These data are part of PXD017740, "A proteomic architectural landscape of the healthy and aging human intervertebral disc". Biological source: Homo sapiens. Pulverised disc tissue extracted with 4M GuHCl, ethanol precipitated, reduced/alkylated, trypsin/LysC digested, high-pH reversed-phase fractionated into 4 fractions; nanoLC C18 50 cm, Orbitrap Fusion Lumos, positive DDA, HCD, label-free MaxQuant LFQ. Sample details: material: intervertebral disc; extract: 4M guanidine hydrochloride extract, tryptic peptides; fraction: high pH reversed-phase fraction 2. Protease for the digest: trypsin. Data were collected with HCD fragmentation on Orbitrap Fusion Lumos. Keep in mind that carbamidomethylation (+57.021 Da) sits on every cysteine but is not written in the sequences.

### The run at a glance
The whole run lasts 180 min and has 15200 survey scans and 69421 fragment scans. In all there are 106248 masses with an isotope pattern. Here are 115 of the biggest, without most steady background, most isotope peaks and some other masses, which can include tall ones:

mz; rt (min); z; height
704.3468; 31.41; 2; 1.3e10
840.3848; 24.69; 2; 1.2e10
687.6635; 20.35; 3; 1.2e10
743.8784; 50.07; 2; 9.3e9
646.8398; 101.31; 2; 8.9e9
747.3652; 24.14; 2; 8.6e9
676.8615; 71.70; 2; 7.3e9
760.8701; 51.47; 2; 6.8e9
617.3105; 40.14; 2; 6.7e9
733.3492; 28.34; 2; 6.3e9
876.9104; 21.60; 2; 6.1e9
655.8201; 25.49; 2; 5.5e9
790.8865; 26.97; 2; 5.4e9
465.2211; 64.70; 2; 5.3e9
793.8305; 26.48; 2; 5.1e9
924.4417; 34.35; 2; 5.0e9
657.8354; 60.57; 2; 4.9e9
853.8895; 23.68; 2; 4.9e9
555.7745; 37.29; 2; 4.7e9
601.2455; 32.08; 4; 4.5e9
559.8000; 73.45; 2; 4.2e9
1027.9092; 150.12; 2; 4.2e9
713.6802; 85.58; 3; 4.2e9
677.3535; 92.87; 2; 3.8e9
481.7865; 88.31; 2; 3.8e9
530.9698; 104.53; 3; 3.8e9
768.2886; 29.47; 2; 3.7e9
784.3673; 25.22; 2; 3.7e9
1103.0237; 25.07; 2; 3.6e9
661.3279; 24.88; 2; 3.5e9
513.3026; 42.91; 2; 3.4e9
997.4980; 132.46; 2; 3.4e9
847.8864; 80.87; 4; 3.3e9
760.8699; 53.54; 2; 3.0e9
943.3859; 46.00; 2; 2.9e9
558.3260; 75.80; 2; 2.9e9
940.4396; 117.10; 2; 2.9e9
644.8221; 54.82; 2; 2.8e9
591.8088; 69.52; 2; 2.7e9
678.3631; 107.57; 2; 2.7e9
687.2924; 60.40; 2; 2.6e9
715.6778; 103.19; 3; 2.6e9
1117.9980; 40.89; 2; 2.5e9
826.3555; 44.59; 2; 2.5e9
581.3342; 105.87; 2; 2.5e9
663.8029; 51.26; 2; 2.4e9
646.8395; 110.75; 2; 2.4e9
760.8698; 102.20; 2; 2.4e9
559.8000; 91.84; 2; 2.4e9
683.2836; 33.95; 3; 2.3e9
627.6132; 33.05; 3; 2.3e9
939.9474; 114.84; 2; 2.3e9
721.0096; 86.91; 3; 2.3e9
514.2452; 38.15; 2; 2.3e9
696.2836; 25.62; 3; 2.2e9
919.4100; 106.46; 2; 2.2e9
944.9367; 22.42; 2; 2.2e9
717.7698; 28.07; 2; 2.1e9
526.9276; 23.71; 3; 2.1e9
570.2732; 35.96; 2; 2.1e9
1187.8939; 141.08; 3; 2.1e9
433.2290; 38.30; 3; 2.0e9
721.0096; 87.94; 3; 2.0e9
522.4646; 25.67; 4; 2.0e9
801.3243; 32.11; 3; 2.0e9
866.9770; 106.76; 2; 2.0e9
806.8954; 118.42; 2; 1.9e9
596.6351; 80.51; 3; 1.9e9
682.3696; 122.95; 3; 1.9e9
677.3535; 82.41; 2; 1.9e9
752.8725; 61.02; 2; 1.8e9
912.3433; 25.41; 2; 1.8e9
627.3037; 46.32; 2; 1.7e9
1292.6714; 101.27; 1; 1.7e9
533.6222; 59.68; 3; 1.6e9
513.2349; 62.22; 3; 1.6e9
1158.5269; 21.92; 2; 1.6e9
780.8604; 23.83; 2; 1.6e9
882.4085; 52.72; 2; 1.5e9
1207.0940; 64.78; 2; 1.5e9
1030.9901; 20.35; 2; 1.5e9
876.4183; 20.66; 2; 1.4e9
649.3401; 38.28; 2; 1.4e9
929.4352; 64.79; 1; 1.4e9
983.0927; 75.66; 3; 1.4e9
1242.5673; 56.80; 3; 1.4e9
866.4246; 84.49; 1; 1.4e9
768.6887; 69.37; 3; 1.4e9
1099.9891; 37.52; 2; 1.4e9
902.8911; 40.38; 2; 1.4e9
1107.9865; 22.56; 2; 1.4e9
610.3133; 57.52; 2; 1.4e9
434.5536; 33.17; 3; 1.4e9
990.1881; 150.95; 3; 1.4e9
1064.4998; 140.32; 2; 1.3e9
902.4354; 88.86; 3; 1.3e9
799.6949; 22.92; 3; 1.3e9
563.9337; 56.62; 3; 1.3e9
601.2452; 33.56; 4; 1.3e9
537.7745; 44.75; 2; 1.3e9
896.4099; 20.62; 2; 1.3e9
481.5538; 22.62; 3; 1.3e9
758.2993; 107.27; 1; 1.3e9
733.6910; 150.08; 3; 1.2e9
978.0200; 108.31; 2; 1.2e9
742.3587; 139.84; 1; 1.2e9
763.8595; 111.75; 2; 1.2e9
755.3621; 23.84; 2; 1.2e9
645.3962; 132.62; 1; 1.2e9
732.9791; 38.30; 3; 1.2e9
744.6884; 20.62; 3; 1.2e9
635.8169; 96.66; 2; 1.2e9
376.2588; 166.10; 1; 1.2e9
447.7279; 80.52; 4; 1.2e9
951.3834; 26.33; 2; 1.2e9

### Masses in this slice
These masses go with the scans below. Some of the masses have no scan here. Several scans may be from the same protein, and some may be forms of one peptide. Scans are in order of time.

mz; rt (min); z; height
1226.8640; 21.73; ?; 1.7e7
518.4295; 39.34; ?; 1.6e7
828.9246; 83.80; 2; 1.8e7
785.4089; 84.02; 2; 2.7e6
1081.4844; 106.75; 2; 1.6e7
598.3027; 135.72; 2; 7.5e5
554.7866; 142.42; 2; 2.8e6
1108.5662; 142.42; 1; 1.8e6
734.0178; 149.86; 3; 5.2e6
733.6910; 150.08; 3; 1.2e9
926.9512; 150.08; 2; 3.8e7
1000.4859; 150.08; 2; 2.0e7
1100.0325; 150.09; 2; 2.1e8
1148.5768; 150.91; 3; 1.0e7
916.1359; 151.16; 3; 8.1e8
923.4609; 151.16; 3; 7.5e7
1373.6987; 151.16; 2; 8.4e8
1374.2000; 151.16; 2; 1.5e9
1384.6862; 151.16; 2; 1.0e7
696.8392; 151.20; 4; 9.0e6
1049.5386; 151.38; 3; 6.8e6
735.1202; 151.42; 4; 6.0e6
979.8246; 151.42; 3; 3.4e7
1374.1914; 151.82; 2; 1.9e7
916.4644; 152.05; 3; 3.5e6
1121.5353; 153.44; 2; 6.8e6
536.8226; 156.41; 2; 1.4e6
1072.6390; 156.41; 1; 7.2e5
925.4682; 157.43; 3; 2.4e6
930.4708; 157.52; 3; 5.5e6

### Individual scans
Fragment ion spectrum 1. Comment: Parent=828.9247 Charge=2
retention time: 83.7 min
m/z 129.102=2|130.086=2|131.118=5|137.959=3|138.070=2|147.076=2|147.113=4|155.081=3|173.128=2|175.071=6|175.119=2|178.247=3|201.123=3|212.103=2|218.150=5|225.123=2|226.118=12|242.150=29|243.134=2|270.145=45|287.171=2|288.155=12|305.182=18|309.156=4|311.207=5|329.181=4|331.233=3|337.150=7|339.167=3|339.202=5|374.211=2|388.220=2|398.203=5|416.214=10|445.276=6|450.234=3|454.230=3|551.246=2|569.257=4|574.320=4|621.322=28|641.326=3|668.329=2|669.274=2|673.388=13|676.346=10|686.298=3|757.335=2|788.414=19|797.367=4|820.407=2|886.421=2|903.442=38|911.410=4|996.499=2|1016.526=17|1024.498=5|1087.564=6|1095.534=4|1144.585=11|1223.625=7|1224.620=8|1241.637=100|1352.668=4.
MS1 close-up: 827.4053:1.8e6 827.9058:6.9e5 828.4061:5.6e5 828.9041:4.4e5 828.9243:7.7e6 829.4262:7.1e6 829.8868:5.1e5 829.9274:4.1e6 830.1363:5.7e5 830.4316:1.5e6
Fragment annotation: 1241.637 (y(12)), 270.145 (b(3)-18), 903.442 (y(8)), 242.150 (LQ internal), 621.322 (y(12)^2), 788.414 (y(7)), 1016.526 (y(9)), 673.388 (y(6)), 226.118 (QP internal), 288.155 (b(3)), 1144.585 (y(11)), 416.214 (b(4)), 676.346 (y(13)-18^2), 1224.620 (y(12)-17), 1223.625 (y(12)-18), 175.071 (b(2)), 1087.564 (y(10)), 445.276 (y(4)), 339.202 (LQP internal), 218.150 (y(2)), 398.203 (b(4)-18), 147.113 (y(1)), 569.257 (PGALDD internal), 1352.668 (y(13)-17), 574.320 (y(5)), 329.181 (SLQ internal), 454.230 (PGALD internal), 201.123 (y(2)-17), 155.081 (PG internal), 641.326 (b(7)), 331.233 (y(3)), 147.076 (a(2)), 388.220 (a(4)), 886.421 (y(8)-17), 129.102 (y(1)-18), 130.086 (y(1)-17), 820.407 (p-17^2)
Hits:
* SSLQPGALDDVENLAK [99%]

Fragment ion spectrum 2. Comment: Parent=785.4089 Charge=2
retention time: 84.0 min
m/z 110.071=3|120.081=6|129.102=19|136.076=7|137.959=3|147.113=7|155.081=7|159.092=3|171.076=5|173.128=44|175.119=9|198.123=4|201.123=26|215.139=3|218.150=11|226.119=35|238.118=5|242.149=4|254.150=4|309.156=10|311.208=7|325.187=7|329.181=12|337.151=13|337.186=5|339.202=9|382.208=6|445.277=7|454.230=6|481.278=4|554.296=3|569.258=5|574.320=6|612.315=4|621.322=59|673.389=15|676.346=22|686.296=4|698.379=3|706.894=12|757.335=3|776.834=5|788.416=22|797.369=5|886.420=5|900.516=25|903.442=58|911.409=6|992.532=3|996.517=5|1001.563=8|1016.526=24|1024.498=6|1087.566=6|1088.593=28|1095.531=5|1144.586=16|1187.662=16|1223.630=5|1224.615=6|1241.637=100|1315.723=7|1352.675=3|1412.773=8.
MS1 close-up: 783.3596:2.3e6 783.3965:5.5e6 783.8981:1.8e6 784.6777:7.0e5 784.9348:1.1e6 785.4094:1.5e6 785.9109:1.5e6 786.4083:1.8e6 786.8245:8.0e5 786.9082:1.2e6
Compared with scan 1, this peptide measures about 87.03 Da lighter. The peaks in common include scan 1's y(6), y(7), y(8), y(9), y(10), y(11), y(12) and y(12)^2. Moved by the same mass: that scan's b(3) to 201.123 (b(2) here), b(4) to 329.181 (b(3) here), b(7) to 554.296 (b(6) here).
Fragment annotation: 1241.637 (y(12)), 621.322 (y(12)^2), 903.442 (y(8)), 173.128 (a(2)), 226.119 (QP internal), 201.123 (b(2)), 1016.526 (y(9)), 788.416 (y(7)), 676.346 (y(13)-18^2), 129.102 (y(1)-18), 1144.586 (y(11)), 673.389 (y(6)), 329.181 (b(3)), 218.150 (y(2)), 339.202 (LQP internal), 155.081 (PG internal), 445.277 (y(4)), 147.113 (y(1)), 1087.566 (y(10)), 454.230 (PGALD internal), 574.320 (y(5)), 1224.615 (y(12)-17), 1223.630 (y(12)-18), 569.258 (PGALDD internal), 886.420 (y(8)-17), 198.123 (QP-28 internal), 242.149 (LQ internal), 612.315 (y(12)-18^2), 554.296 (b(6)), 1352.675 (b(13))
Hits:
* SLQPGALDDVENLAK [99%]

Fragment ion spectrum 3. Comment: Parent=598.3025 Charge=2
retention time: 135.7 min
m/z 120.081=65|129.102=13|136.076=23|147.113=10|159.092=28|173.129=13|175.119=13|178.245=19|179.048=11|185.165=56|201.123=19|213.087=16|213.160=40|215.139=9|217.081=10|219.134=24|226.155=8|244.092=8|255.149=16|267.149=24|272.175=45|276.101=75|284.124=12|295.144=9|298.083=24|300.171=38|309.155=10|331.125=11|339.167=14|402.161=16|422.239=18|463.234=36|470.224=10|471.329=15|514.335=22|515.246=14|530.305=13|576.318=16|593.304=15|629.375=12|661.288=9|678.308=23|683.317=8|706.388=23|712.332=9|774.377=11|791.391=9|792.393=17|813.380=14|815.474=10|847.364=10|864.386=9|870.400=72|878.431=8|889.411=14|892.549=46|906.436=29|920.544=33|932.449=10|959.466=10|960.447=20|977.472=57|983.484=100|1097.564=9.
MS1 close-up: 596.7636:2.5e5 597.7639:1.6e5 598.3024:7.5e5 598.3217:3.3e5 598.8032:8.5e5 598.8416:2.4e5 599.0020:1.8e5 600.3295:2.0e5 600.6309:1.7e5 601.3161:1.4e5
Fragment annotation: 977.472 (b(8)), 272.175 (a(2)), 300.171 (b(2)), 463.234 (b(3)), 906.436 (b(7)), 159.092 (W immonium), 219.134 (y(2)), 136.076 (Y immonium), 960.447 (b(8)-17), 201.123 (y(2)-18), 792.393 (b(6)), 402.161 (SENA internal), 576.318 (b(4)), 515.246 (y(5)-18), 889.411 (b(7)-17), 331.125 (SEN internal), 774.377 (b(6)-18), 959.466 (b(8)-18), 878.431 (y(8)-18)
Hits:
* WLYLSENALS [99%]

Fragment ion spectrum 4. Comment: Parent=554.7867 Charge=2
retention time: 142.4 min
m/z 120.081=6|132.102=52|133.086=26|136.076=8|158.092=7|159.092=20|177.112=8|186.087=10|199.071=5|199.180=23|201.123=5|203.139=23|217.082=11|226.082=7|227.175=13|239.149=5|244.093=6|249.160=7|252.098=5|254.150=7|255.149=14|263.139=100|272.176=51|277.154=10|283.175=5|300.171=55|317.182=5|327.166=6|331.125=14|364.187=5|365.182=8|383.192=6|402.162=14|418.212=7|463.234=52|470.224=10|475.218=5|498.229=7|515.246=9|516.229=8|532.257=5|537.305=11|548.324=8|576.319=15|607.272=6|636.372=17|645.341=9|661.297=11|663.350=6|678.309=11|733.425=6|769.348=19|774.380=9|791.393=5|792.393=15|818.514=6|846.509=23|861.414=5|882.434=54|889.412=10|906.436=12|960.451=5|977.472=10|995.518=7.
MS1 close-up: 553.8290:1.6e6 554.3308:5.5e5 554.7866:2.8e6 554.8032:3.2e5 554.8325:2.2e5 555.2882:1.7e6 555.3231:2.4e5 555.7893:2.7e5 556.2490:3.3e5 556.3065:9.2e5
Against scan 3, this peptide measures about 87.03 Da lighter. Recurring here: that scan's b(2), b(3), b(4), b(6), b(7) and b(8). Shifted by that mass: scan 3's y(2) to 132.102 (y(1) here).
Fragment annotation: 300.171 (b(2)), 463.234 (b(3)), 132.102 (y(1)), 272.176 (a(2)), 203.139 (y(2)), 159.092 (W immonium), 792.393 (b(6)), 576.319 (b(4)), 402.162 (SENA internal), 331.125 (SEN internal), 906.436 (b(7)), 217.082 (SE internal), 889.412 (b(7)-17), 186.087 (NA internal), 277.154 (LY internal), 977.472 (b(8)), 774.380 (b(6)-18), 645.341 (b(5)-18), 515.246 (y(5)-18), 516.229 (y(5)-17), 136.076 (Y immonium), 548.324 (a(4)), 158.092 (NA-28 internal), 226.082 (EN-18 internal), 249.160 (LY-28 internal), 663.350 (b(5)), 244.093 (EN internal), 199.071 (SE-18 internal), 960.451 (b(8)-17), 364.187 (YLS internal), 791.393 (y(7)-18), 201.123 (LS internal), 317.182 (y(3))
Hits:
* WLYLSENAL [99%]

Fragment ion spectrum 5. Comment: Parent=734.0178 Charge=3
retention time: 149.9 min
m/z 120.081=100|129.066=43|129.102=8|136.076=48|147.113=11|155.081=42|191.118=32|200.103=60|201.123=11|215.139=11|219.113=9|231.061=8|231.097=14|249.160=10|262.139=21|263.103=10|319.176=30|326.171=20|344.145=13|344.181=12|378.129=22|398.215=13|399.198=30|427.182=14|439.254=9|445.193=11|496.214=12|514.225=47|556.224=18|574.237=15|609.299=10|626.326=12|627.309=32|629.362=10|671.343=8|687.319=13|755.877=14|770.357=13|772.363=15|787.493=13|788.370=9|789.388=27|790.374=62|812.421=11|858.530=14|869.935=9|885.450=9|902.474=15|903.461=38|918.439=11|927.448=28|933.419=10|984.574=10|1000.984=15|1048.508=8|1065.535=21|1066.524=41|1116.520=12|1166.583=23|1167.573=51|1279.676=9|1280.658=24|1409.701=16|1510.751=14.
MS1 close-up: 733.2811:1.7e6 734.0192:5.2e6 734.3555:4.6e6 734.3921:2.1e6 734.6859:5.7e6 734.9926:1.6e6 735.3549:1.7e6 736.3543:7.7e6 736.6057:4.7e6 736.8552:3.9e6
Fragment annotation: 120.081 (F immonium), 790.374 (y(6)), 200.103 (b(3)), 1167.573 (y(9)), 136.076 (Y immonium), 514.225 (y(4)), 129.066 (b(2)), 1066.524 (y(8)), 903.461 (y(7)), 627.309 (y(5)), 191.118 (AF-28 internal), 399.198 (y(3)), 927.448 (y(15)^2), 1280.658 (y(10)), 378.129 (FDD internal), 262.139 (y(2)), 326.171 (LTE-18 internal), 1409.701 (y(11)), 772.363 (y(6)-18), 1000.984 (y(16)^2), 231.097 (TE internal), 1510.751 (y(12)), 755.877 (y(12)^2), 344.145 (DDL internal), 496.214 (y(4)-18), 1116.520 (b(11)-18), 344.181 (LTE internal), 918.439 (y(15)-18^2), 147.113 (y(1)), 812.421 (y(13)^2), 445.193 (DDLT internal), 215.139 (LT internal), 263.103 (FD internal), 609.299 (y(5)-18), 885.450 (y(7)-18), 869.935 (y(14)^2), 219.113 (AF internal), 231.061 (DD internal), 1048.508 (y(8)-18), 129.102 (y(1)-18)
Hits:
* AGAFDDLTELTYLYLDHN[+0.9840]K [99%]

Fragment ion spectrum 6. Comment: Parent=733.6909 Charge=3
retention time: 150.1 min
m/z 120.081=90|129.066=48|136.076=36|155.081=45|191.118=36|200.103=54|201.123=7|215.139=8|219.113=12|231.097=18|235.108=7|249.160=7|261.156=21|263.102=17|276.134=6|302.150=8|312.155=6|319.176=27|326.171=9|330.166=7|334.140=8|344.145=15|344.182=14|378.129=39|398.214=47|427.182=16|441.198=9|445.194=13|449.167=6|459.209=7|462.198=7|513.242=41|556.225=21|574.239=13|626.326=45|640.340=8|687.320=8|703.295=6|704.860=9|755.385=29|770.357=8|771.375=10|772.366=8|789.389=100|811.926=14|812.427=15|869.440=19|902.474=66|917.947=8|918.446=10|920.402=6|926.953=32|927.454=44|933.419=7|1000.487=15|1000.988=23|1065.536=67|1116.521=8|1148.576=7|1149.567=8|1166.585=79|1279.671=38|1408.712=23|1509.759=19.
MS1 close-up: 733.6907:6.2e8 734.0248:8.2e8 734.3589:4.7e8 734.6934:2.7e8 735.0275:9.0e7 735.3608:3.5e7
Against scan 5, this peptide measures about 0.98 Da lighter. Shared peaks include scan 5's b(2) and b(3). Moved by the same mass: scan 5's y(2) to 261.156, y(3) to 398.214, y(4) to 513.242, y(5) to 626.326, y(6) to 789.389.
Fragment annotation: 789.389 (y(6)), 120.081 (F immonium), 1166.585 (y(9)), 1065.536 (y(8)), 902.474 (y(7)), 200.103 (b(3)), 129.066 (b(2)), 398.214 (y(3)), 626.326 (y(5)), 927.454 (y(15)^2 iso1), 513.242 (y(4)), 378.129 (FDD internal), 1279.671 (y(10)), 191.118 (AF-28 internal), 136.076 (Y immonium), 926.953 (y(15)^2), 755.385 (y(12)^2), 1000.988 (y(16)^2 iso1), 1408.712 (y(11)), 261.156 (y(2)), 869.440 (y(14)^2), 1509.759 (y(12)), 231.097 (TE internal), 263.102 (FD internal), 812.427 (y(13)^2 iso1), 1000.487 (y(16)^2), 344.145 (DDL internal), 344.182 (LTE internal), 811.926 (y(13)^2), 445.194 (DDLT internal), 219.113 (AF internal), 918.446 (y(15)-17^2), 771.375 (y(6)-18), 704.860 (y(11)^2), 326.171 (LTE-18 internal), 334.140 (AFD internal), 772.366 (y(6)-17), 640.340 (y(10)^2), 215.139 (LT internal), 1149.567 (y(9)-17), 917.947 (y(15)-18^2), 1116.521 (b(11)-18), 235.108 (FD-28 internal), 459.209 (DLTE internal), 462.198 (b(5)), 330.166 (DLT internal), 1148.576 (y(9)-18), 920.402 (b(9)), 312.155 (DLT-18 internal), 449.167 (AFDD internal), 276.134 (GAF internal)
Hits:
* AGAFDDLTELTYLYLDHNK [99%]

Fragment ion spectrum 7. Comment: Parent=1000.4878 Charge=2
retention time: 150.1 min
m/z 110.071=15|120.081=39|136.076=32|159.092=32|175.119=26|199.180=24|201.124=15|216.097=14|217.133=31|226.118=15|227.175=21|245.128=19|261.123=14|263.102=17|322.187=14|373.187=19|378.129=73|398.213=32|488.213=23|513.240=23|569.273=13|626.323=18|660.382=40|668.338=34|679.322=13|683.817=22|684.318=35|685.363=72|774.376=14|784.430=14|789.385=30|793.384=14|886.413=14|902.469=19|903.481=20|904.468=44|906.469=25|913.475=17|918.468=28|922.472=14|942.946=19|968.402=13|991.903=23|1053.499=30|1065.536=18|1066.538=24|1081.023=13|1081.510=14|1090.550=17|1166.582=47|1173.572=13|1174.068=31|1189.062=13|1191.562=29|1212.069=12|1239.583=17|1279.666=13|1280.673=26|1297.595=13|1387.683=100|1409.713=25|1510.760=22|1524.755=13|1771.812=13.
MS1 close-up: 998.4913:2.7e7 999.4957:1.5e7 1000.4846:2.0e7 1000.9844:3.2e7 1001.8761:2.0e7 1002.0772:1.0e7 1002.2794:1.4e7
Against scan 6, this peptide measures about 199.09 Da lighter. The two peak together, so the shorter may have broken off the longer in the ion source. Shared peaks include scan 6's y(3), y(4), y(5), y(6), y(7), y(8), y(9) and y(10). Moved by the same mass: that scan's b(5) to 263.102 (b(2) here).
Fragment annotation: 378.129 (b(3)), 1166.582 (y(9)), 120.081 (F immonium), 136.076 (Y immonium), 398.213 (y(3)), 789.385 (y(6)), 513.240 (y(4)), 902.469 (y(7)), 626.323 (y(5)), 1065.536 (y(8)), 263.102 (b(2)), 110.071 (H immonium), 1279.666 (y(10))
Hits:
* FDDLTELTYLYLDHNK [99%]

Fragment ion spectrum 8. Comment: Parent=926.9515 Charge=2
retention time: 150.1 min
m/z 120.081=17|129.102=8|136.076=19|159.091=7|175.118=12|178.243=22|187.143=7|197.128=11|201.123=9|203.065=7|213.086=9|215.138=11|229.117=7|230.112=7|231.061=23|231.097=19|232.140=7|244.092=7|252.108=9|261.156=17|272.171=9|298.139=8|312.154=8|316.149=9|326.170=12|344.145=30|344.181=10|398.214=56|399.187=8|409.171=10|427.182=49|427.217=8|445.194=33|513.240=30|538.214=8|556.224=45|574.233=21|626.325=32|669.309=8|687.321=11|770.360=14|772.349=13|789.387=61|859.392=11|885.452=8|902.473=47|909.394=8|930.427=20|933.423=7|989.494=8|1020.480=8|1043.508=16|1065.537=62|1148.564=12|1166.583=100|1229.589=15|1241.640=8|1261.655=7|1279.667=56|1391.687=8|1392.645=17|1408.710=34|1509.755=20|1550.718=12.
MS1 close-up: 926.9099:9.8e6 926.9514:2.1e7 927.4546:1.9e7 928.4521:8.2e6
Against scan 7, the neutral mass is about 147.07 Da lighter. The two peak together, so the shorter may have broken off the longer in the ion source. The peaks in common include scan 7's y(3), y(4), y(5), y(6), y(7), y(8), y(9) and y(10). Moved by the same mass: scan 7's b(3) to 231.061 (b(2) here).
Fragment annotation: 1166.583 (y(9)), 1065.537 (y(8)), 789.387 (y(6)), 398.214 (y(3)), 1279.667 (y(10)), 427.182 (b(4)-18), 902.473 (y(7)), 556.224 (b(5)-18), 1408.710 (y(11)), 445.194 (b(4)), 626.325 (y(5)), 513.240 (y(4)), 344.145 (b(3)), 231.061 (b(2)), 574.233 (b(5)), 1509.755 (y(12)), 231.097 (TE internal), 136.076 (Y immonium), 261.156 (y(2)), 770.360 (b(7)-18), 326.170 (LTE-18 internal), 1148.564 (y(9)-18), 197.128 (LT-18 internal), 687.321 (b(6)), 215.138 (LT internal), 344.181 (LTE internal), 213.086 (TE-18 internal), 316.149 (a(3)), 201.123 (DL-28 internal), 252.108 (HN internal), 1391.687 (y(11)-17), 129.102 (y(1)-18), 669.309 (b(6)-18), 885.452 (y(7)-17), 203.065 (a(2)), 933.423 (b(8)-18), 1261.655 (y(10)-18), 229.117 (DL internal), 187.143 (LT-28 internal)
Hits:
* DDLTELTYLYLDHNK [99%]

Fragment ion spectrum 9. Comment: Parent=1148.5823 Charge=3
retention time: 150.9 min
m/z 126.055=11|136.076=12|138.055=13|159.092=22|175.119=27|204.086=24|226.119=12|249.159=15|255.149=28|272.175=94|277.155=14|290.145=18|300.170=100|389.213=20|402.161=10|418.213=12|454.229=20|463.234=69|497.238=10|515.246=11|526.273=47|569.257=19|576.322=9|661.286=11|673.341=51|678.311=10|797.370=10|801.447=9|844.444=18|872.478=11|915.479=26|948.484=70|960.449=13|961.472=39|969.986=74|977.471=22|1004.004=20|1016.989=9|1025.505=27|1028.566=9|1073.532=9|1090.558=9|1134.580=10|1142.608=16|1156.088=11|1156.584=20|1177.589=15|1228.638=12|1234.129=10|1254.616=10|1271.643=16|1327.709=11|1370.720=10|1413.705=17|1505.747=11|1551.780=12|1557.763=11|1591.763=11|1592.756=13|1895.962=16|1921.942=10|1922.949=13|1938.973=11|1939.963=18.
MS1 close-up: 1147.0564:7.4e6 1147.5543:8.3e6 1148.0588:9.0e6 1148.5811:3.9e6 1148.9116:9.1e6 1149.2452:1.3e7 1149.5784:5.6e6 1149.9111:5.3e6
Compared with scan 3, this peptide measures about 2248.13 Da heavier. Recurring here: scan 3's b(2), b(3), b(4) and b(8).
Fragment annotation: 300.170 (b(2)), 272.175 (a(2)), 969.986 (y(17)^2), 463.234 (b(3)), 673.341 (y(5)), 526.273 (y(4)), 961.472 (y(17)-17^2), 175.119 (y(1)), 1025.505 (y(18)-17^2), 915.479 (y(7)), 977.471 (b(8)), 159.092 (W immonium), 454.229 (PGALD internal), 389.213 (y(3)), 569.257 (PGALDD internal), 1939.963 (y(17) iso1), 844.444 (y(6)), 290.145 (y(2)), 1271.643 (y(10)), 1142.608 (y(9)), 1177.589 (b(10)), 249.159 (LY-28 internal), 277.155 (LY internal), 1922.949 (y(17)-17 iso1), 960.449 (b(8)-17), 226.119 (QP internal), 136.076 (Y immonium), 1938.973 (y(17)), 1505.747 (b(13)), 1370.720 (y(11)), 1234.129 (y(22)^2), 1921.942 (y(17)-17), 402.161 (SENA internal), 1254.616 (y(10)-17), 1028.566 (y(8)), 1090.558 (b(9)), 1073.532 (b(9)-17), 576.322 (b(4))
Hits:
* WLYLSENALSSLQPGALDDVENLAK[+43.0058]FHVDR [90%]

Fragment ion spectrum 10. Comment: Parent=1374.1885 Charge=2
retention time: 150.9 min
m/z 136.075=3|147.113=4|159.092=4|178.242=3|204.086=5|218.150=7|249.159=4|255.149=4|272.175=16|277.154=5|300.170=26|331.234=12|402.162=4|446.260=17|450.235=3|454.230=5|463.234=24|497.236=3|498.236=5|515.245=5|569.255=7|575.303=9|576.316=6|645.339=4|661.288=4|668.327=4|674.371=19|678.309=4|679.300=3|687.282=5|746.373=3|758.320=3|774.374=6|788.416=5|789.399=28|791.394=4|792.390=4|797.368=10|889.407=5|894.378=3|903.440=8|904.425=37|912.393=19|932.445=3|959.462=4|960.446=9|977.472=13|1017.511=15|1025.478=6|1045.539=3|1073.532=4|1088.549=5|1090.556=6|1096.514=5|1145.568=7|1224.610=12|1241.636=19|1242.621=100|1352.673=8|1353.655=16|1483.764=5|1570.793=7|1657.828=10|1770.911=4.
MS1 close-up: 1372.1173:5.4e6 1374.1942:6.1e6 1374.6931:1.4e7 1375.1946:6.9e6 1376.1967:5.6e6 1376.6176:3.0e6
Relative to scan 1, this peptide measures about 1090.53 Da heavier. Shared peaks include scan 1's y(1), y(2) and y(3).
Fragment annotation: 1242.621 (y(12)), 904.425 (y(8)), 789.399 (y(7)), 300.170 (b(2)), 463.234 (b(3)), 674.371 (y(6)), 446.260 (y(4)), 1353.655 (y(13)-17), 272.175 (a(2)), 1017.511 (y(9)), 977.472 (b(8)), 331.234 (y(3)), 1224.610 (y(23)^2), 1657.828 (y(16)), 960.446 (b(8)-17), 575.303 (y(5)), 1352.673 (y(13)-18), 218.150 (y(2)), 1145.568 (y(11)), 1570.793 (y(15)), 569.255 (PGALDD internal), 1090.556 (b(9)), 576.316 (b(4)), 774.374 (b(6)-18), 1088.549 (y(10)), 1483.764 (y(14)), 889.407 (b(7)-17), 454.230 (PGALD internal), 277.154 (LY internal), 147.113 (y(1)), 792.390 (b(6)), 159.092 (W immonium), 402.162 (SENA internal), 645.339 (b(5)-18), 959.462 (b(8)-18), 1770.911 (y(17)), 1073.532 (b(9)-17), 249.159 (LY-28 internal), 136.075 (Y immonium)
Hits:
* WLYLSENALSSLQPGALDDVEN[+0.9840]LAK [99%]

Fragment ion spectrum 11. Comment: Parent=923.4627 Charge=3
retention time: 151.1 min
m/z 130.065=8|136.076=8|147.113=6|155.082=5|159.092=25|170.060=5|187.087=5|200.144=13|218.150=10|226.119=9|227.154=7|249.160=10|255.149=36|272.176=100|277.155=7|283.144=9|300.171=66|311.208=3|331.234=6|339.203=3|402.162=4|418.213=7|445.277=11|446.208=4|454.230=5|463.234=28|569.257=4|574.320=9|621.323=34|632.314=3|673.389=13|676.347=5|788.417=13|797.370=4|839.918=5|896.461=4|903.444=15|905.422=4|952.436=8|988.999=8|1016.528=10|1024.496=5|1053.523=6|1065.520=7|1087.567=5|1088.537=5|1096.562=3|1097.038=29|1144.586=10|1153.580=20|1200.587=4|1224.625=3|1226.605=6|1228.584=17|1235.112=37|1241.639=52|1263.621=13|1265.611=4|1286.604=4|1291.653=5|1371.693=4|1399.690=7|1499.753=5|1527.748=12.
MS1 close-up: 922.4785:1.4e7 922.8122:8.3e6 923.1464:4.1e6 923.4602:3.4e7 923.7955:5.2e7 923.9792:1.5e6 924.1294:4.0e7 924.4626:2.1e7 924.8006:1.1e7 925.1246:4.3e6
Fragment annotation: no assignments
Hits: no reliable match

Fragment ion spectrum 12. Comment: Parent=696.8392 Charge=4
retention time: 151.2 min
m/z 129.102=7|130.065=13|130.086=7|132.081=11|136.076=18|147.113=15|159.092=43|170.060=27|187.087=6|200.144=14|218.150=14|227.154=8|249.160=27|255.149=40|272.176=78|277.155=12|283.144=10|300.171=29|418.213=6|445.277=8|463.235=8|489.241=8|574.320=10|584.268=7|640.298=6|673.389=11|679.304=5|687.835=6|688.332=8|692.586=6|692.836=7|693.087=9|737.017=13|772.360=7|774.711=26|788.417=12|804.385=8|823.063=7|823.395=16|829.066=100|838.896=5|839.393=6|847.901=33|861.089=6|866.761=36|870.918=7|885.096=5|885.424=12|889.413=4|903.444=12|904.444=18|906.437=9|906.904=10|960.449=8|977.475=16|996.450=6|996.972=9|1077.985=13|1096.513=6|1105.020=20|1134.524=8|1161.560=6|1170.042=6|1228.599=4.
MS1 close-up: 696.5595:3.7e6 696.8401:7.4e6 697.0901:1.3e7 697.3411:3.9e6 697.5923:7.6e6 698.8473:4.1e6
Relative to scan 10, the neutral mass is about 36.97 Da heavier. Recurring here: scan 10's b(2), b(3), b(8), y(1) and y(2).
Fragment annotation: 272.176 (a(2)), 159.092 (W immonium), 847.901 (y(16)^2), 300.171 (b(2)), 249.160 (LY-28 internal), 1105.020 (y(21)^2), 136.076 (Y immonium), 904.444 (y(17)^2), 977.475 (b(8)), 147.113 (y(1)), 218.150 (y(2)), 788.417 (y(7)), 277.155 (LY internal), 673.389 (y(6)), 574.320 (y(5)), 693.087 (p-17^4 iso2), 906.437 (b(7)), 960.449 (b(8)-17), 445.277 (y(4)), 463.235 (b(3)), 804.385 (y(15)^2), 129.102 (y(1)-18), 130.086 (y(1)-17), 692.836 (p-17^4 iso1), 1161.560 (y(22)^2), 839.393 (y(16)-17^2), 1096.513 (y(21)-17^2), 692.586 (p-17^4), 640.298 (y(12)^2), 838.896 (y(16)-18^2), 889.413 (b(7)-17)
Hits:
* WLYLSENALSSLQPGALDDVENLAK with a calcium ion in place of two protons (+37.947 Da) (unlocalised) [90%]

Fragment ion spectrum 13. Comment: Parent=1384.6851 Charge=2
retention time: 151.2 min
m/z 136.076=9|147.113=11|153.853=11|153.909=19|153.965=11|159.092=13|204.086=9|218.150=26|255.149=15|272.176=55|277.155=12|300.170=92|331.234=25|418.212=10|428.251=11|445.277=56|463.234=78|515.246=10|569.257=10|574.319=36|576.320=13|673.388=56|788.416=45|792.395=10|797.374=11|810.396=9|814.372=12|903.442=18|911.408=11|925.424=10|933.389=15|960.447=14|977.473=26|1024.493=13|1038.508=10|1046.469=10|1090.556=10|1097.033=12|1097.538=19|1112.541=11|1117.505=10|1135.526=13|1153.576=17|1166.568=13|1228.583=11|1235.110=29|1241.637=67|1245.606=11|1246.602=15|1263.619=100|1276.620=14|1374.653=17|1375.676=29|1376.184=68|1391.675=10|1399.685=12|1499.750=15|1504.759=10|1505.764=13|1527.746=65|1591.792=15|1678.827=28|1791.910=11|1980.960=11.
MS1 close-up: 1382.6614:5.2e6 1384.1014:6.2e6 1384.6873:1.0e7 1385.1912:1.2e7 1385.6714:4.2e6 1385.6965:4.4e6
Against scan 12, this peptide measures about 15.97 Da lighter. The peaks in common include scan 12's b(3), b(8), y(1), y(2), y(4), y(5), y(6) and y(7). Shifted by that mass, divided by the ion's charge: scan 12's y(21)^2 to 1097.033, y(22)^2 to 1153.576.
Fragment annotation: 1263.619 (y(12)), 300.170 (b(2)), 463.234 (b(3)), 1376.184 (p-17^2), 445.277 (y(4)), 673.388 (y(6)), 272.176 (a(2)), 788.416 (y(7)), 574.319 (y(5)), 1235.110 (y(23)^2), 1375.676 (p-18^2), 1678.827 (y(16)), 218.150 (y(2)), 977.473 (b(8)), 331.234 (y(3)), 1097.538 (y(21)^2 iso1), 1153.576 (y(22)^2), 1374.653 (y(13)-17), 1591.792 (y(15)), 1246.602 (b(11)-18), 960.447 (b(8)-17), 1166.568 (y(11)), 576.320 (b(4)), 1505.764 (b(13)), 159.092 (W immonium), 277.155 (LY internal), 1097.033 (y(21)^2), 147.113 (y(1)), 1980.960 (b(18)), 1245.606 (y(12)-18), 1791.910 (y(17)), 428.251 (y(4)-17), 792.395 (b(6)), 1504.759 (y(14)), 1038.508 (y(9)), 1090.556 (b(9)), 1391.675 (y(13)), 925.424 (y(8)), 136.076 (Y immonium)
Hits:
* WLYLSENALSSLQPGALDDVENLAK and a sodium ion in place of a proton (+21.982 Da), position not fixed by the fragments [90%]

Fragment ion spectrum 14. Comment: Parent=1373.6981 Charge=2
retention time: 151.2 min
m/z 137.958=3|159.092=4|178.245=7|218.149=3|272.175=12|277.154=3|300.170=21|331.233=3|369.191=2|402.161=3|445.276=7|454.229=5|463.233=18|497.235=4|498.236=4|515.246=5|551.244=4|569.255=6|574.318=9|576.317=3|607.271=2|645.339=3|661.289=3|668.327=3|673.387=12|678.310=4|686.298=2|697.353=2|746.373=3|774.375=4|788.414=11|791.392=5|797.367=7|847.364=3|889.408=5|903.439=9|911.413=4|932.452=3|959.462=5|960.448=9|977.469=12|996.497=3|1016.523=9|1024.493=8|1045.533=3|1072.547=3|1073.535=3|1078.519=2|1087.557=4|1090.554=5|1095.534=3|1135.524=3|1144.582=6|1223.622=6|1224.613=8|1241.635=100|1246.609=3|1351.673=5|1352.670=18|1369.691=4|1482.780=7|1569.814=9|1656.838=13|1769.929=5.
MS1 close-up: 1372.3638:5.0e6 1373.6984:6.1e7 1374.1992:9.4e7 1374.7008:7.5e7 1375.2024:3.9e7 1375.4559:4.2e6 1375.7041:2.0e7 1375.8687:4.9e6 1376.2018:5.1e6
Against scan 10, this peptide measures about 0.98 Da lighter. Recurring here: scan 10's b(2), b(3), b(4), b(8), b(9), y(2) and y(3). Moved by the same mass: that scan's y(4) to 445.276, y(5) to 574.318, y(6) to 673.387, y(7) to 788.414, y(8) to 903.439.
Fragment annotation: 1241.635 (y(12)), 300.170 (b(2)), 463.233 (b(3)), 1352.670 (y(13)-17), 1656.838 (y(16)), 977.469 (b(8)), 673.387 (y(6)), 272.175 (a(2)), 788.414 (y(7)), 1016.523 (y(9)), 574.318 (y(5)), 1569.814 (y(15)), 903.439 (y(8)), 960.448 (b(8)-17), 1224.613 (y(12)-17), 445.276 (y(4)), 1482.780 (y(14)), 1144.582 (y(11)), 1223.622 (y(12)-18), 569.255 (PGALDD internal), 1090.554 (b(9)), 454.229 (PGALD internal), 1351.673 (y(13)-18), 889.408 (b(7)-17), 1769.929 (y(17)), 959.462 (b(8)-18), 1369.691 (y(13)), 1087.557 (y(10)), 159.092 (W immonium), 774.375 (b(6)-18), 402.161 (SENA internal), 1073.535 (b(9)-17), 277.154 (LY internal), 218.149 (y(2)), 576.317 (b(4)), 1072.547 (b(9)-18), 331.233 (y(3)), 645.339 (b(5)-18), 1246.609 (b(11)-18)
Hits:
* WLYLSENALSSLQPGALDDVENLAK [99%]

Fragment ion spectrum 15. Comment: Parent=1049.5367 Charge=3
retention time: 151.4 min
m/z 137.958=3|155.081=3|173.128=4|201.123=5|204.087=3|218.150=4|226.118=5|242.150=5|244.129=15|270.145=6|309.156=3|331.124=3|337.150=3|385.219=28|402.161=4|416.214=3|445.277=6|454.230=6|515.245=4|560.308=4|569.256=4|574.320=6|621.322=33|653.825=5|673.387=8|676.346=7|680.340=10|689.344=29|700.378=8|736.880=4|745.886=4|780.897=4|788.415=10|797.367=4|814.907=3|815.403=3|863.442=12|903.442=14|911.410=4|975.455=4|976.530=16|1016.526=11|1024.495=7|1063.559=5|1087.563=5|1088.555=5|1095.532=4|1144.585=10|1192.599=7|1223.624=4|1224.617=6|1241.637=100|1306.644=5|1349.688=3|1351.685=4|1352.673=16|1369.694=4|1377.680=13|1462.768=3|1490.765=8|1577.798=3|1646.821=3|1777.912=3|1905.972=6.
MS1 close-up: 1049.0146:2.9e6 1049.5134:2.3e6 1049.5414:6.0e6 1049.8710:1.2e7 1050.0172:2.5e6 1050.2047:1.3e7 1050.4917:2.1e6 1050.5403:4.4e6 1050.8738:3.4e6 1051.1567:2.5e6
Relative to scan 14, this peptide measures about 400.21 Da heavier. Recurring here: that scan's y(6), y(7), y(8), y(9), y(10), y(11), y(12) and y(13). Moved by the same mass: scan 14's b(2) to 700.378 (b(5) here), b(3) to 863.442 (b(6) here), b(4) to 976.530 (b(7) here), b(8) to 1377.680 (b(11) here), b(9) to 1490.765 (b(12) here).
Fragment annotation: 1241.637 (y(12)), 621.322 (y(12)^2), 689.344 (b(11)^2), 385.219 (b(3)), 976.530 (b(7)), 1352.673 (y(13)-17), 903.442 (y(8)), 1377.680 (b(11)), 863.442 (b(6)), 1016.526 (y(9)), 788.415 (y(7)), 680.340 (b(11)-18^2), 1144.585 (y(11)), 700.378 (b(5)), 1490.765 (b(12)), 673.387 (y(6)), 676.346 (y(13)-18^2), 1192.599 (b(9)), 574.320 (y(5)), 445.277 (y(4)), 1905.972 (b(16)), 454.230 (PGALD internal), 1224.617 (y(12)-17), 226.118 (QP internal), 201.123 (a(2)), 1087.563 (y(10)), 242.150 (LQ internal), 1306.644 (b(10)), 653.825 (b(10)^2), 1063.559 (b(8)), 1369.694 (y(13)), 736.880 (b(12)-18^2), 569.256 (PGALDD internal), 218.150 (y(2)), 402.161 (SENA internal), 1223.624 (y(12)-18), 745.886 (b(12)^2), 1577.798 (b(13)), 1646.821 (b(14)-18), 1777.912 (b(15)), 155.081 (PG internal), 1462.768 (a(12)), 1349.688 (a(11)), 331.124 (SEN internal), 416.214 (SSLQ internal)
Hits:
* DLRW[+15.9949]LYLSENALSSLQPGALDDVENLAK [70%]

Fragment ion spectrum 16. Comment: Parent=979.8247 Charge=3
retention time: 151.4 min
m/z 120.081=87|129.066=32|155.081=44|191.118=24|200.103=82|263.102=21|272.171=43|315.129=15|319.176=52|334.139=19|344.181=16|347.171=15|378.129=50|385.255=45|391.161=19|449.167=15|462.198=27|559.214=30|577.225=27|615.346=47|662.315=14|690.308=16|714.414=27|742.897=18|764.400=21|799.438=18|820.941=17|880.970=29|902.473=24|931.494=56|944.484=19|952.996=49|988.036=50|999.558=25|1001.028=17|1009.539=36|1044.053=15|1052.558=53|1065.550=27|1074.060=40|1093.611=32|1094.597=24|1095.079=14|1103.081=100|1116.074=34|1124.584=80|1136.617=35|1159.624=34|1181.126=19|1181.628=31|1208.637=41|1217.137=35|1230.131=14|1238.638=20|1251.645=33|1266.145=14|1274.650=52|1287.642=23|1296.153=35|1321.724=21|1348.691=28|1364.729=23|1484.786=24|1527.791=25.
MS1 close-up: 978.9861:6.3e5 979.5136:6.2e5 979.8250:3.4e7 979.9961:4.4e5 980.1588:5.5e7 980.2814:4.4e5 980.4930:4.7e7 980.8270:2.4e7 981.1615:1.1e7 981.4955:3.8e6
Compared with scan 6, this peptide measures about 738.40 Da heavier. Shared peaks include that scan's b(2), b(3) and b(5). Moved by the same mass: that scan's y(2) to 999.558 (y(8) here), y(3) to 1136.617 (y(9) here), y(4) to 1251.645 (y(10) here), y(5) to 1364.729 (y(11) here), y(6) to 1527.791 (y(12) here).
Fragment annotation: 120.081 (F immonium), 200.103 (b(3)), 1124.584 (y(18)^2), 319.176 (a(4)), 378.129 (FDD internal), 952.996 (y(15)^2), 615.346 (y(5)), 385.255 (y(3)), 272.171 (y(2)), 1074.060 (y(17)^2), 1009.539 (y(16)^2), 1136.617 (y(9)), 1296.153 (y(21)^2), 1116.074 (y(18)-17^2), 1251.645 (y(10)), 129.066 (b(2)), 1181.628 (y(19)^2 iso1), 559.214 (b(6)-18), 714.414 (y(6)), 462.198 (b(5)), 577.225 (b(6)), 1065.550 (y(17)-17^2), 999.558 (y(8)), 1527.791 (y(12)), 902.473 (y(14)^2), 1287.642 (y(21)-17^2), 1364.729 (y(11)), 263.102 (FD internal), 764.400 (y(12)^2), 1238.638 (y(20)^2), 944.484 (y(15)-17^2), 391.161 (GAFD internal), 334.139 (AFD internal), 1181.126 (y(19)^2), 1001.028 (y(16)-17^2), 820.941 (y(13)^2), 690.308 (b(7)), 344.181 (LTE internal), 449.167 (AFDD internal), 347.171 (b(4)), 662.315 (a(7)), 1230.131 (y(20)-17^2)
Hits:
* AGAFDDLTELTYLYLDHNK[+43.0058]VTELPR [75%]

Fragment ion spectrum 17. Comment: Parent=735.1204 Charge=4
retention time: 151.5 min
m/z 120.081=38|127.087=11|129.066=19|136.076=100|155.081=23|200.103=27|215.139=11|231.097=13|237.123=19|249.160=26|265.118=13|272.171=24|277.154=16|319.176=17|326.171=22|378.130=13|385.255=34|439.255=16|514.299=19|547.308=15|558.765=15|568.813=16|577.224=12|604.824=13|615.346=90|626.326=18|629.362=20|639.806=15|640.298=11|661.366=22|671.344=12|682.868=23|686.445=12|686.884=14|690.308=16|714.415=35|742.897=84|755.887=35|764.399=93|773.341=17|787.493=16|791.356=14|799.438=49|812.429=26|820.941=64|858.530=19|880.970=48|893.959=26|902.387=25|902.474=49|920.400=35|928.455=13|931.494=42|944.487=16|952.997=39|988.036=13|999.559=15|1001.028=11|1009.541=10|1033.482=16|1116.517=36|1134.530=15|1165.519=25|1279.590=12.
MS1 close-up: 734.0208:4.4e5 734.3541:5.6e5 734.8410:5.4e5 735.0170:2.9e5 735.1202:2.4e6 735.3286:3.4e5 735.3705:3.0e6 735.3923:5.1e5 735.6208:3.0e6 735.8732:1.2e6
Relative to scan 6, this peptide measures about 738.40 Da heavier. Recurring here: that scan's b(2), b(3) and b(9). Moved by the same mass, divided by the ion's charge: that scan's y(2) to 999.559 (y(8) here), y(10)^2 to 1009.541 (y(16)^2 here).
Fragment annotation: 136.076 (Y immonium), 764.399 (y(12)^2), 615.346 (y(5)), 820.941 (y(13)^2), 902.474 (y(14)^2), 952.997 (y(15)^2), 120.081 (F immonium), 1116.517 (b(11)-18), 714.415 (y(6)), 920.400 (b(9)), 755.887 (y(12)-17^2), 385.255 (y(3)), 200.103 (b(3)), 893.959 (y(14)-17^2), 249.160 (YL-28 internal), 812.429 (y(13)-17^2), 902.387 (b(9)-18), 272.171 (y(2)), 682.868 (y(11)^2), 514.299 (y(4)), 129.066 (b(2)), 237.123 (TY-28 internal), 626.326 (y(10)^2), 773.341 (b(8)-18), 944.487 (y(15)-17^2), 277.154 (YL internal), 568.813 (y(9)^2), 1033.482 (b(10)), 690.308 (b(7)), 999.559 (y(8)), 1134.530 (b(11)), 791.356 (b(8)), 231.097 (TE internal), 265.118 (TY internal), 378.130 (FDD internal), 577.224 (b(6)), 1279.590 (b(12)-18), 215.139 (LT internal), 1001.028 (y(16)-17^2), 1009.541 (y(16)^2)
Hits:
* AGAFDDLTELTYLYLDHNK[+43.0058]VTELPR [90%]

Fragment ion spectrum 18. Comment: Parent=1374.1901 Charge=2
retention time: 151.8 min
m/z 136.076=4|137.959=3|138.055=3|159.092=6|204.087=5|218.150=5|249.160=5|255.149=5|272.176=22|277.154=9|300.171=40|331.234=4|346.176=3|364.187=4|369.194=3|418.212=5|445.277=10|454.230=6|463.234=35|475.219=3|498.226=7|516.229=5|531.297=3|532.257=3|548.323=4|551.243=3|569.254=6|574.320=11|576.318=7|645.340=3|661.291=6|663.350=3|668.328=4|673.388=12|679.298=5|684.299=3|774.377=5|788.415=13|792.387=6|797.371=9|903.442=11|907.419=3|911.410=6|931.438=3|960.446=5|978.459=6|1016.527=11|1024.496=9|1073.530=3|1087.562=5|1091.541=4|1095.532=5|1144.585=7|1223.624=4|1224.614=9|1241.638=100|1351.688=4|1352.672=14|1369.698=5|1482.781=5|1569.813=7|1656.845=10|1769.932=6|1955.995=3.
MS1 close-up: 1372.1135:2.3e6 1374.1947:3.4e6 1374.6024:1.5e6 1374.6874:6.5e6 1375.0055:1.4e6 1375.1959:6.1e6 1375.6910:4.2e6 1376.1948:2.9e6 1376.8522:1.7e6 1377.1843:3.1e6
Same precursor as scan 10. A modification may sit on another residue here, which would move the fragments between the two sites. Recurring here: scan 10's b(2), b(3), b(4), b(6), y(2), y(3) and y(23)^2.
Fragment annotation: 1241.638 (y(12)), 300.171 (b(2)), 463.234 (b(3)), 272.176 (a(2)), 1352.672 (y(13)-17), 788.415 (y(7)), 673.388 (y(6)), 903.442 (y(8)), 574.320 (y(5)), 1016.527 (y(9)), 1656.845 (y(16)), 445.277 (y(4)), 1224.614 (y(23)^2), 277.154 (LY internal), 1569.813 (y(15)), 1144.585 (y(11)), 576.318 (b(4)), 978.459 (b(8)), 569.254 (PGALDD internal), 1769.932 (y(17)), 454.230 (PGALD internal), 159.092 (W immonium), 792.387 (b(6)), 774.377 (b(6)-18), 960.446 (b(8)-18), 1482.781 (y(14)), 1087.562 (y(10)), 249.160 (LY-28 internal), 218.150 (y(2)), 1369.698 (y(13)), 331.234 (y(3)), 136.076 (Y immonium), 1223.624 (y(12)-18), 548.323 (a(4)), 1351.688 (y(13)-18), 1091.541 (b(9)), 364.187 (YLS internal), 1955.995 (y(19)), 645.340 (b(5)-18), 663.350 (b(5)), 1073.530 (b(9)-18), 346.176 (YLS-18 internal), 907.419 (b(7))
Hits:
* WLYLSEN[+0.9840]ALSSLQPGALDDVENLAK [99%]

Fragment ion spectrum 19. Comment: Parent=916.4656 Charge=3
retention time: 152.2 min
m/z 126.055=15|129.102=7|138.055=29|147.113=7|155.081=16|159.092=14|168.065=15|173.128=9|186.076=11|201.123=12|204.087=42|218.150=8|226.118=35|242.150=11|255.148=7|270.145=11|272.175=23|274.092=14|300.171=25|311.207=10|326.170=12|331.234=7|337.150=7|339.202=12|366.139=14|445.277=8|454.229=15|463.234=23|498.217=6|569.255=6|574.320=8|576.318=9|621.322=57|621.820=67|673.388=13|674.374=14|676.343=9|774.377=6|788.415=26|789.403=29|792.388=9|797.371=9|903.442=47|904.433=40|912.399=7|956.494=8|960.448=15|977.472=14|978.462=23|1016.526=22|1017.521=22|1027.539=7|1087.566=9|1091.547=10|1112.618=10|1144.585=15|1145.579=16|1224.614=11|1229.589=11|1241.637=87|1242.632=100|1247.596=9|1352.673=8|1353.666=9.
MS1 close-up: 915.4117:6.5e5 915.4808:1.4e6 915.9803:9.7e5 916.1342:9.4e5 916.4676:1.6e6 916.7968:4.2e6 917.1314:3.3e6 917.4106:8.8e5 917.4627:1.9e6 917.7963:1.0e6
Fragment annotation: 1242.632 (y(12) iso1), 1241.637 (y(12)), 621.820 (y(12)^2 iso1), 621.322 (y(12)^2), 903.442 (y(8)), 226.118 (QP internal), 788.415 (y(7)), 300.171 (b(2)), 272.175 (a(2)), 463.234 (b(3)), 1017.521 (y(9) iso1), 1016.526 (y(9)), 1145.579 (y(11) iso1), 155.081 (PG internal), 1144.585 (y(11)), 960.448 (b(8)-17), 454.229 (PGALD internal), 159.092 (W immonium), 977.472 (b(8)), 673.388 (y(6)), 201.123 (y(2)-17), 339.202 (LQP internal), 242.150 (LQ internal), 1224.614 (y(12)-17), 1353.666 (y(13)-17 iso1), 1247.596 (b(11)-17), 676.343 (y(13)-18^2), 576.318 (b(4)), 1087.566 (y(10)), 792.388 (b(6)), 1352.673 (y(13)-17), 574.320 (y(5)), 445.277 (y(4)), 218.150 (y(2)), 147.113 (y(1)), 331.234 (y(3)), 129.102 (y(1)-18), 569.255 (PGALDD internal), 774.377 (b(6)-18)
Hits:
* WLYLSENALSSLQPGALDDVENLAK via the M+1 peak [65%]
* WLYLSEN[+0.9840]ALSSLQPGALDDVENLAK [10%]
* WLYLSENALSSLQ[+0.9840]PGALDDVENLAK [5%]

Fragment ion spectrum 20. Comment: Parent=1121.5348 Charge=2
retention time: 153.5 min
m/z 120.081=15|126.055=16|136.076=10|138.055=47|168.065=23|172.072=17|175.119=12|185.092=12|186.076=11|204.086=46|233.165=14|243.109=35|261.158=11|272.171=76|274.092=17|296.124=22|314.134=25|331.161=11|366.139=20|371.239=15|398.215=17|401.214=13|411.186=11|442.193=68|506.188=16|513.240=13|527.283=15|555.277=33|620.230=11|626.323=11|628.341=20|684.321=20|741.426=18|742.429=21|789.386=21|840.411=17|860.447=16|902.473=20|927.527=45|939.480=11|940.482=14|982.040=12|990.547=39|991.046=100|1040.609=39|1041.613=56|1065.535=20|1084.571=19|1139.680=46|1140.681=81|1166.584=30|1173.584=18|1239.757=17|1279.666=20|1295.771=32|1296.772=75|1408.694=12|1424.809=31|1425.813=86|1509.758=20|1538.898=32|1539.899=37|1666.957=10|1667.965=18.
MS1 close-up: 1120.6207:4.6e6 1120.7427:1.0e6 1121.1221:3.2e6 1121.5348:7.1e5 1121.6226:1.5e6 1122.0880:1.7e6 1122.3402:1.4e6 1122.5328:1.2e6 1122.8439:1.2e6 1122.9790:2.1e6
Relative to scan 6, the neutral mass is about 43.00 Da heavier. Shared peaks include that scan's y(4), y(5), y(6), y(7), y(8), y(9), y(10) and y(12). Moved by the same mass: scan 6's b(2) to 172.072, b(3) to 243.109.
Fragment annotation: 243.109 (b(3)), 1166.584 (y(9)), 789.386 (y(6)), 1279.666 (y(10)), 1509.758 (y(12)), 1065.535 (y(8)), 902.473 (y(7)), 398.215 (y(3)), 172.072 (b(2)), 120.081 (F immonium), 513.240 (y(4)), 620.230 (b(6)), 626.323 (y(5)), 261.158 (y(2)), 136.076 (Y immonium)
Hits:
* [+43.0058]-AGAFDDLTELTYLYLDHNK [65%]

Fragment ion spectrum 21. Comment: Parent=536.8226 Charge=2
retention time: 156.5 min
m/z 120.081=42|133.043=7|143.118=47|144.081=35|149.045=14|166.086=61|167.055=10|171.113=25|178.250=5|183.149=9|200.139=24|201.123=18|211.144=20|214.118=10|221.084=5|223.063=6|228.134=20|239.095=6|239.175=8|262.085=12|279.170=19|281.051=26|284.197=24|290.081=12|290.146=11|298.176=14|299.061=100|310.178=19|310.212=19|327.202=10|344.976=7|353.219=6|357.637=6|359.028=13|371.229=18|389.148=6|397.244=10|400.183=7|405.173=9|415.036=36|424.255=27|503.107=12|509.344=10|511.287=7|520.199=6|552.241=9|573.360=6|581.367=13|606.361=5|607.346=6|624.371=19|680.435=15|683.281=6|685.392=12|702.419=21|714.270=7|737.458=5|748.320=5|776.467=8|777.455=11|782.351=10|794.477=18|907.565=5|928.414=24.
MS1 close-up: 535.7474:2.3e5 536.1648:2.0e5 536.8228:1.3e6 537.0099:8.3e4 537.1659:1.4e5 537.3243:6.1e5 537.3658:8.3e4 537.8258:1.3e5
Fragment annotation: 166.086 (y(1)), 143.118 (a(2)), 120.081 (F immonium), 424.255 (PLVN internal), 171.113 (b(2)), 284.197 (b(3)), 702.419 (y(6)), 279.170 (y(2)), 310.212 (PLV internal), 794.477 (b(8)), 371.229 (b(4)), 680.435 (b(7)), 298.176 (LSP internal), 581.367 (b(6)), 685.392 (y(6)-17), 777.455 (b(8)-17), 327.202 (LVN internal), 397.244 (SPLV internal), 776.467 (b(8)-18), 353.219 (b(4)-18), 907.565 (b(9))
Hits:
* GLLSPLVNLF [99%]

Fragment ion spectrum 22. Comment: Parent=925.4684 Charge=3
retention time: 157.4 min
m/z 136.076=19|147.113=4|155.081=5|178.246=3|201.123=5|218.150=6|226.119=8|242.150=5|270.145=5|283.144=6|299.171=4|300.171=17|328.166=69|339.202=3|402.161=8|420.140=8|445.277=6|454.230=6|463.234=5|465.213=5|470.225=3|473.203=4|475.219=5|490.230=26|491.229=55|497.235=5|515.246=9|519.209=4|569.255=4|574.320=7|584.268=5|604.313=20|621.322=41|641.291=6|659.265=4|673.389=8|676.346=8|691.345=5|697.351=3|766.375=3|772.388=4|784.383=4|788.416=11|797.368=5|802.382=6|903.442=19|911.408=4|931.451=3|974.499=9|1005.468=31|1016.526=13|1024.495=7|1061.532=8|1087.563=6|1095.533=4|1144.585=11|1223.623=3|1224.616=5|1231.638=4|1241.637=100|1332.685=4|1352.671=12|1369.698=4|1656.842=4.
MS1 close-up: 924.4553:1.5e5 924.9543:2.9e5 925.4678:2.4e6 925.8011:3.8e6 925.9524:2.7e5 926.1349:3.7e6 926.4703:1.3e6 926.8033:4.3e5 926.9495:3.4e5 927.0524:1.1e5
Compared with scan 14, this peptide measures about 28.00 Da heavier. Recurring here: scan 14's y(7), y(8), y(9), y(10), y(11), y(12), y(13) and y(16). Moved by the same mass: scan 14's b(2) to 328.166, b(3) to 491.229, b(4) to 604.313, b(8) to 1005.468.
Fragment annotation: 1241.637 (y(12)), 328.166 (b(2)), 491.229 (b(3)), 621.322 (y(12)^2), 1005.468 (b(8)), 604.313 (b(4)), 136.076 (Y immonium), 903.442 (y(8)), 300.171 (a(2)), 1016.526 (y(9)), 1352.671 (y(13)-17), 788.416 (y(7)), 1144.585 (y(11)), 226.119 (QP internal), 676.346 (y(13)-18^2), 673.389 (y(6)), 402.161 (SENA internal), 574.320 (y(5)), 445.277 (y(4)), 1087.563 (y(10)), 802.382 (b(6)-18), 454.230 (PGALD internal), 218.150 (y(2)), 242.150 (LQ internal), 463.234 (a(3)), 691.345 (b(5)), 201.123 (y(2)-17), 1224.616 (y(12)-17), 155.081 (PG internal), 569.255 (PGALDD internal), 147.113 (y(1)), 1369.698 (y(13)), 1656.842 (y(16)), 299.171 (NAL internal), 339.202 (LQP internal), 1223.623 (y(12)-18)
Hits:
* [+27.9949]-WLYLSENALSSLQPGALDDVENLAK [90%]

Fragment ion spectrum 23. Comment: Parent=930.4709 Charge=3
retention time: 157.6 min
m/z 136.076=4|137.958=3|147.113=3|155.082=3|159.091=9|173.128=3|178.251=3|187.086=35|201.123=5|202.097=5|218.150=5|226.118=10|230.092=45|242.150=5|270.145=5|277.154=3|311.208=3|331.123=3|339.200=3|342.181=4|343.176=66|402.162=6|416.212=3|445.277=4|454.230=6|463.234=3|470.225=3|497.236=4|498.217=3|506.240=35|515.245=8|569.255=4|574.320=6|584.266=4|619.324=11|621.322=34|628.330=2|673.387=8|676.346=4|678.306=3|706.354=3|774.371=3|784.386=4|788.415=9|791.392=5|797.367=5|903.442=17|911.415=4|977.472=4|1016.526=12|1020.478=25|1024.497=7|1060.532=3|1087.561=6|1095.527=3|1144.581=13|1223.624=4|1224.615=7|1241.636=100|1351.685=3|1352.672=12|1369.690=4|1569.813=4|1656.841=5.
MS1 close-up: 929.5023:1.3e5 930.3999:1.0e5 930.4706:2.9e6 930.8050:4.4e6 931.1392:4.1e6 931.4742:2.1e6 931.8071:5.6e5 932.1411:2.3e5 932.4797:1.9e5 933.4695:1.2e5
Relative to scan 14, this peptide measures about 43.01 Da heavier. Recurring here: that scan's y(8), y(9), y(10), y(11), y(12), y(13), y(15) and y(16). Shifted by that mass: scan 14's b(2) to 343.176, b(3) to 506.240, b(4) to 619.324, b(8) to 1020.478.
Fragment annotation: 1241.636 (y(12)), 343.176 (b(2)), 230.092 (b(1)), 506.240 (b(3)), 621.322 (y(12)^2), 1020.478 (b(8)), 903.442 (y(8)), 1144.581 (y(11)), 1352.672 (y(13)-17), 1016.526 (y(9)), 619.324 (b(4)), 226.118 (QP internal), 788.415 (y(7)), 159.091 (W immonium), 673.387 (y(6)), 1224.615 (y(12)-17), 1087.561 (y(10)), 402.162 (SENA internal), 574.320 (y(5)), 454.230 (PGALD internal), 202.097 (a(1)), 218.150 (y(2)), 1656.841 (y(16)), 201.123 (y(2)-17), 242.150 (LQ internal), 445.277 (y(4)), 676.346 (y(13)-18^2), 1223.624 (y(12)-18), 1569.813 (y(15)), 1369.690 (y(13)), 569.255 (PGALDD internal), 136.076 (Y immonium), 147.113 (y(1)), 1351.685 (y(13)-18), 155.082 (PG internal), 277.154 (LY internal), 416.212 (SSLQ internal), 339.200 (LQP internal), 331.123 (SEN internal), 706.354 (b(5))
Hits:
* [+43.0058]-WLYLSENALSSLQPGALDDVENLAK [90%]

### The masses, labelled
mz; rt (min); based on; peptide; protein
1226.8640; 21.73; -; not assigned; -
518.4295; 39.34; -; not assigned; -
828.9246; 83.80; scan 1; SSLQPGALDDVENLAK; CHAD
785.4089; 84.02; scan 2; SLQPGALDDVENLAK; CHAD
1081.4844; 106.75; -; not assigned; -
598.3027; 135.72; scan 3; WLYLSENALS; CHAD
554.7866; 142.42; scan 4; WLYLSENAL; CHAD
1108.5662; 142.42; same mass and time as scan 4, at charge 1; WLYLSENAL; CHAD
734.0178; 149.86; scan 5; AGAFDDLTELTYLYLDHN[+0.9840]K; CHAD
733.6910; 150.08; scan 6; AGAFDDLTELTYLYLDHNK; CHAD
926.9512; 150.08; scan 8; DDLTELTYLYLDHNK; CHAD
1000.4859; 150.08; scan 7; FDDLTELTYLYLDHNK; CHAD
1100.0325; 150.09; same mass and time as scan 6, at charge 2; AGAFDDLTELTYLYLDHNK; CHAD
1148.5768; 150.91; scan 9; WLYLSENALSSLQPGALDDVENLAK[+43.0058]FHVDR; CHAD
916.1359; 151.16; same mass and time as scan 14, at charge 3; WLYLSENALSSLQPGALDDVENLAK; CHAD
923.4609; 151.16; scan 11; not assigned; -
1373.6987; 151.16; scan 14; WLYLSENALSSLQPGALDDVENLAK; CHAD
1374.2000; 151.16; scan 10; WLYLSENALSSLQPGALDDVEN[+0.9840]LAK; CHAD
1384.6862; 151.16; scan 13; WLYLSENALSSLQPGALDDVENLAK with a sodium ion in place of a proton (+21.982 Da); the site is not settled; CHAD
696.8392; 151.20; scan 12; WLYLSENALSSLQPGALDDVENLAK + a calcium ion in place of two protons (+37.947 Da) (site open); CHAD
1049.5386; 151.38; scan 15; DLRW[+15.9949]LYLSENALSSLQPGALDDVENLAK (uncertain); CHAD, if the peptide is right
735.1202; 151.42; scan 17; AGAFDDLTELTYLYLDHNK[+43.0058]VTELPR; CHAD
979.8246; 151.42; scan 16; AGAFDDLTELTYLYLDHNK[+43.0058]VTELPR (uncertain); CHAD, if the peptide is right
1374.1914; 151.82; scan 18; WLYLSEN[+0.9840]ALSSLQPGALDDVENLAK; CHAD
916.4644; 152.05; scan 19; WLYLSENALSSLQPGALDDVENLAK via the M+1 peak (modification uncertain); CHAD
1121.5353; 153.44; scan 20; [+43.0058]-AGAFDDLTELTYLYLDHNK (uncertain); CHAD, if the peptide is right
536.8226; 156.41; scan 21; GLLSPLVNLF; CHAD
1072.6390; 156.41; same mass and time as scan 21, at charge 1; GLLSPLVNLF; CHAD
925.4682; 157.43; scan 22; [+27.9949]-WLYLSENALSSLQPGALDDVENLAK; CHAD
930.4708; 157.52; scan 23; [+43.0058]-WLYLSENALSSLQPGALDDVENLAK; CHAD

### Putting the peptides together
- Scans 1, 2, 3, 4, 5, 6, 7, 8, 9, 10, 12, 13, 14, 17, 18, 19, 21, 22 and 23: 11 peptides of Chondroadherin (CHAD, O15335). These scans cover residues 116-150 and 175-204 of its 359 residues. Scans 15, 16 and 20 may belong here too.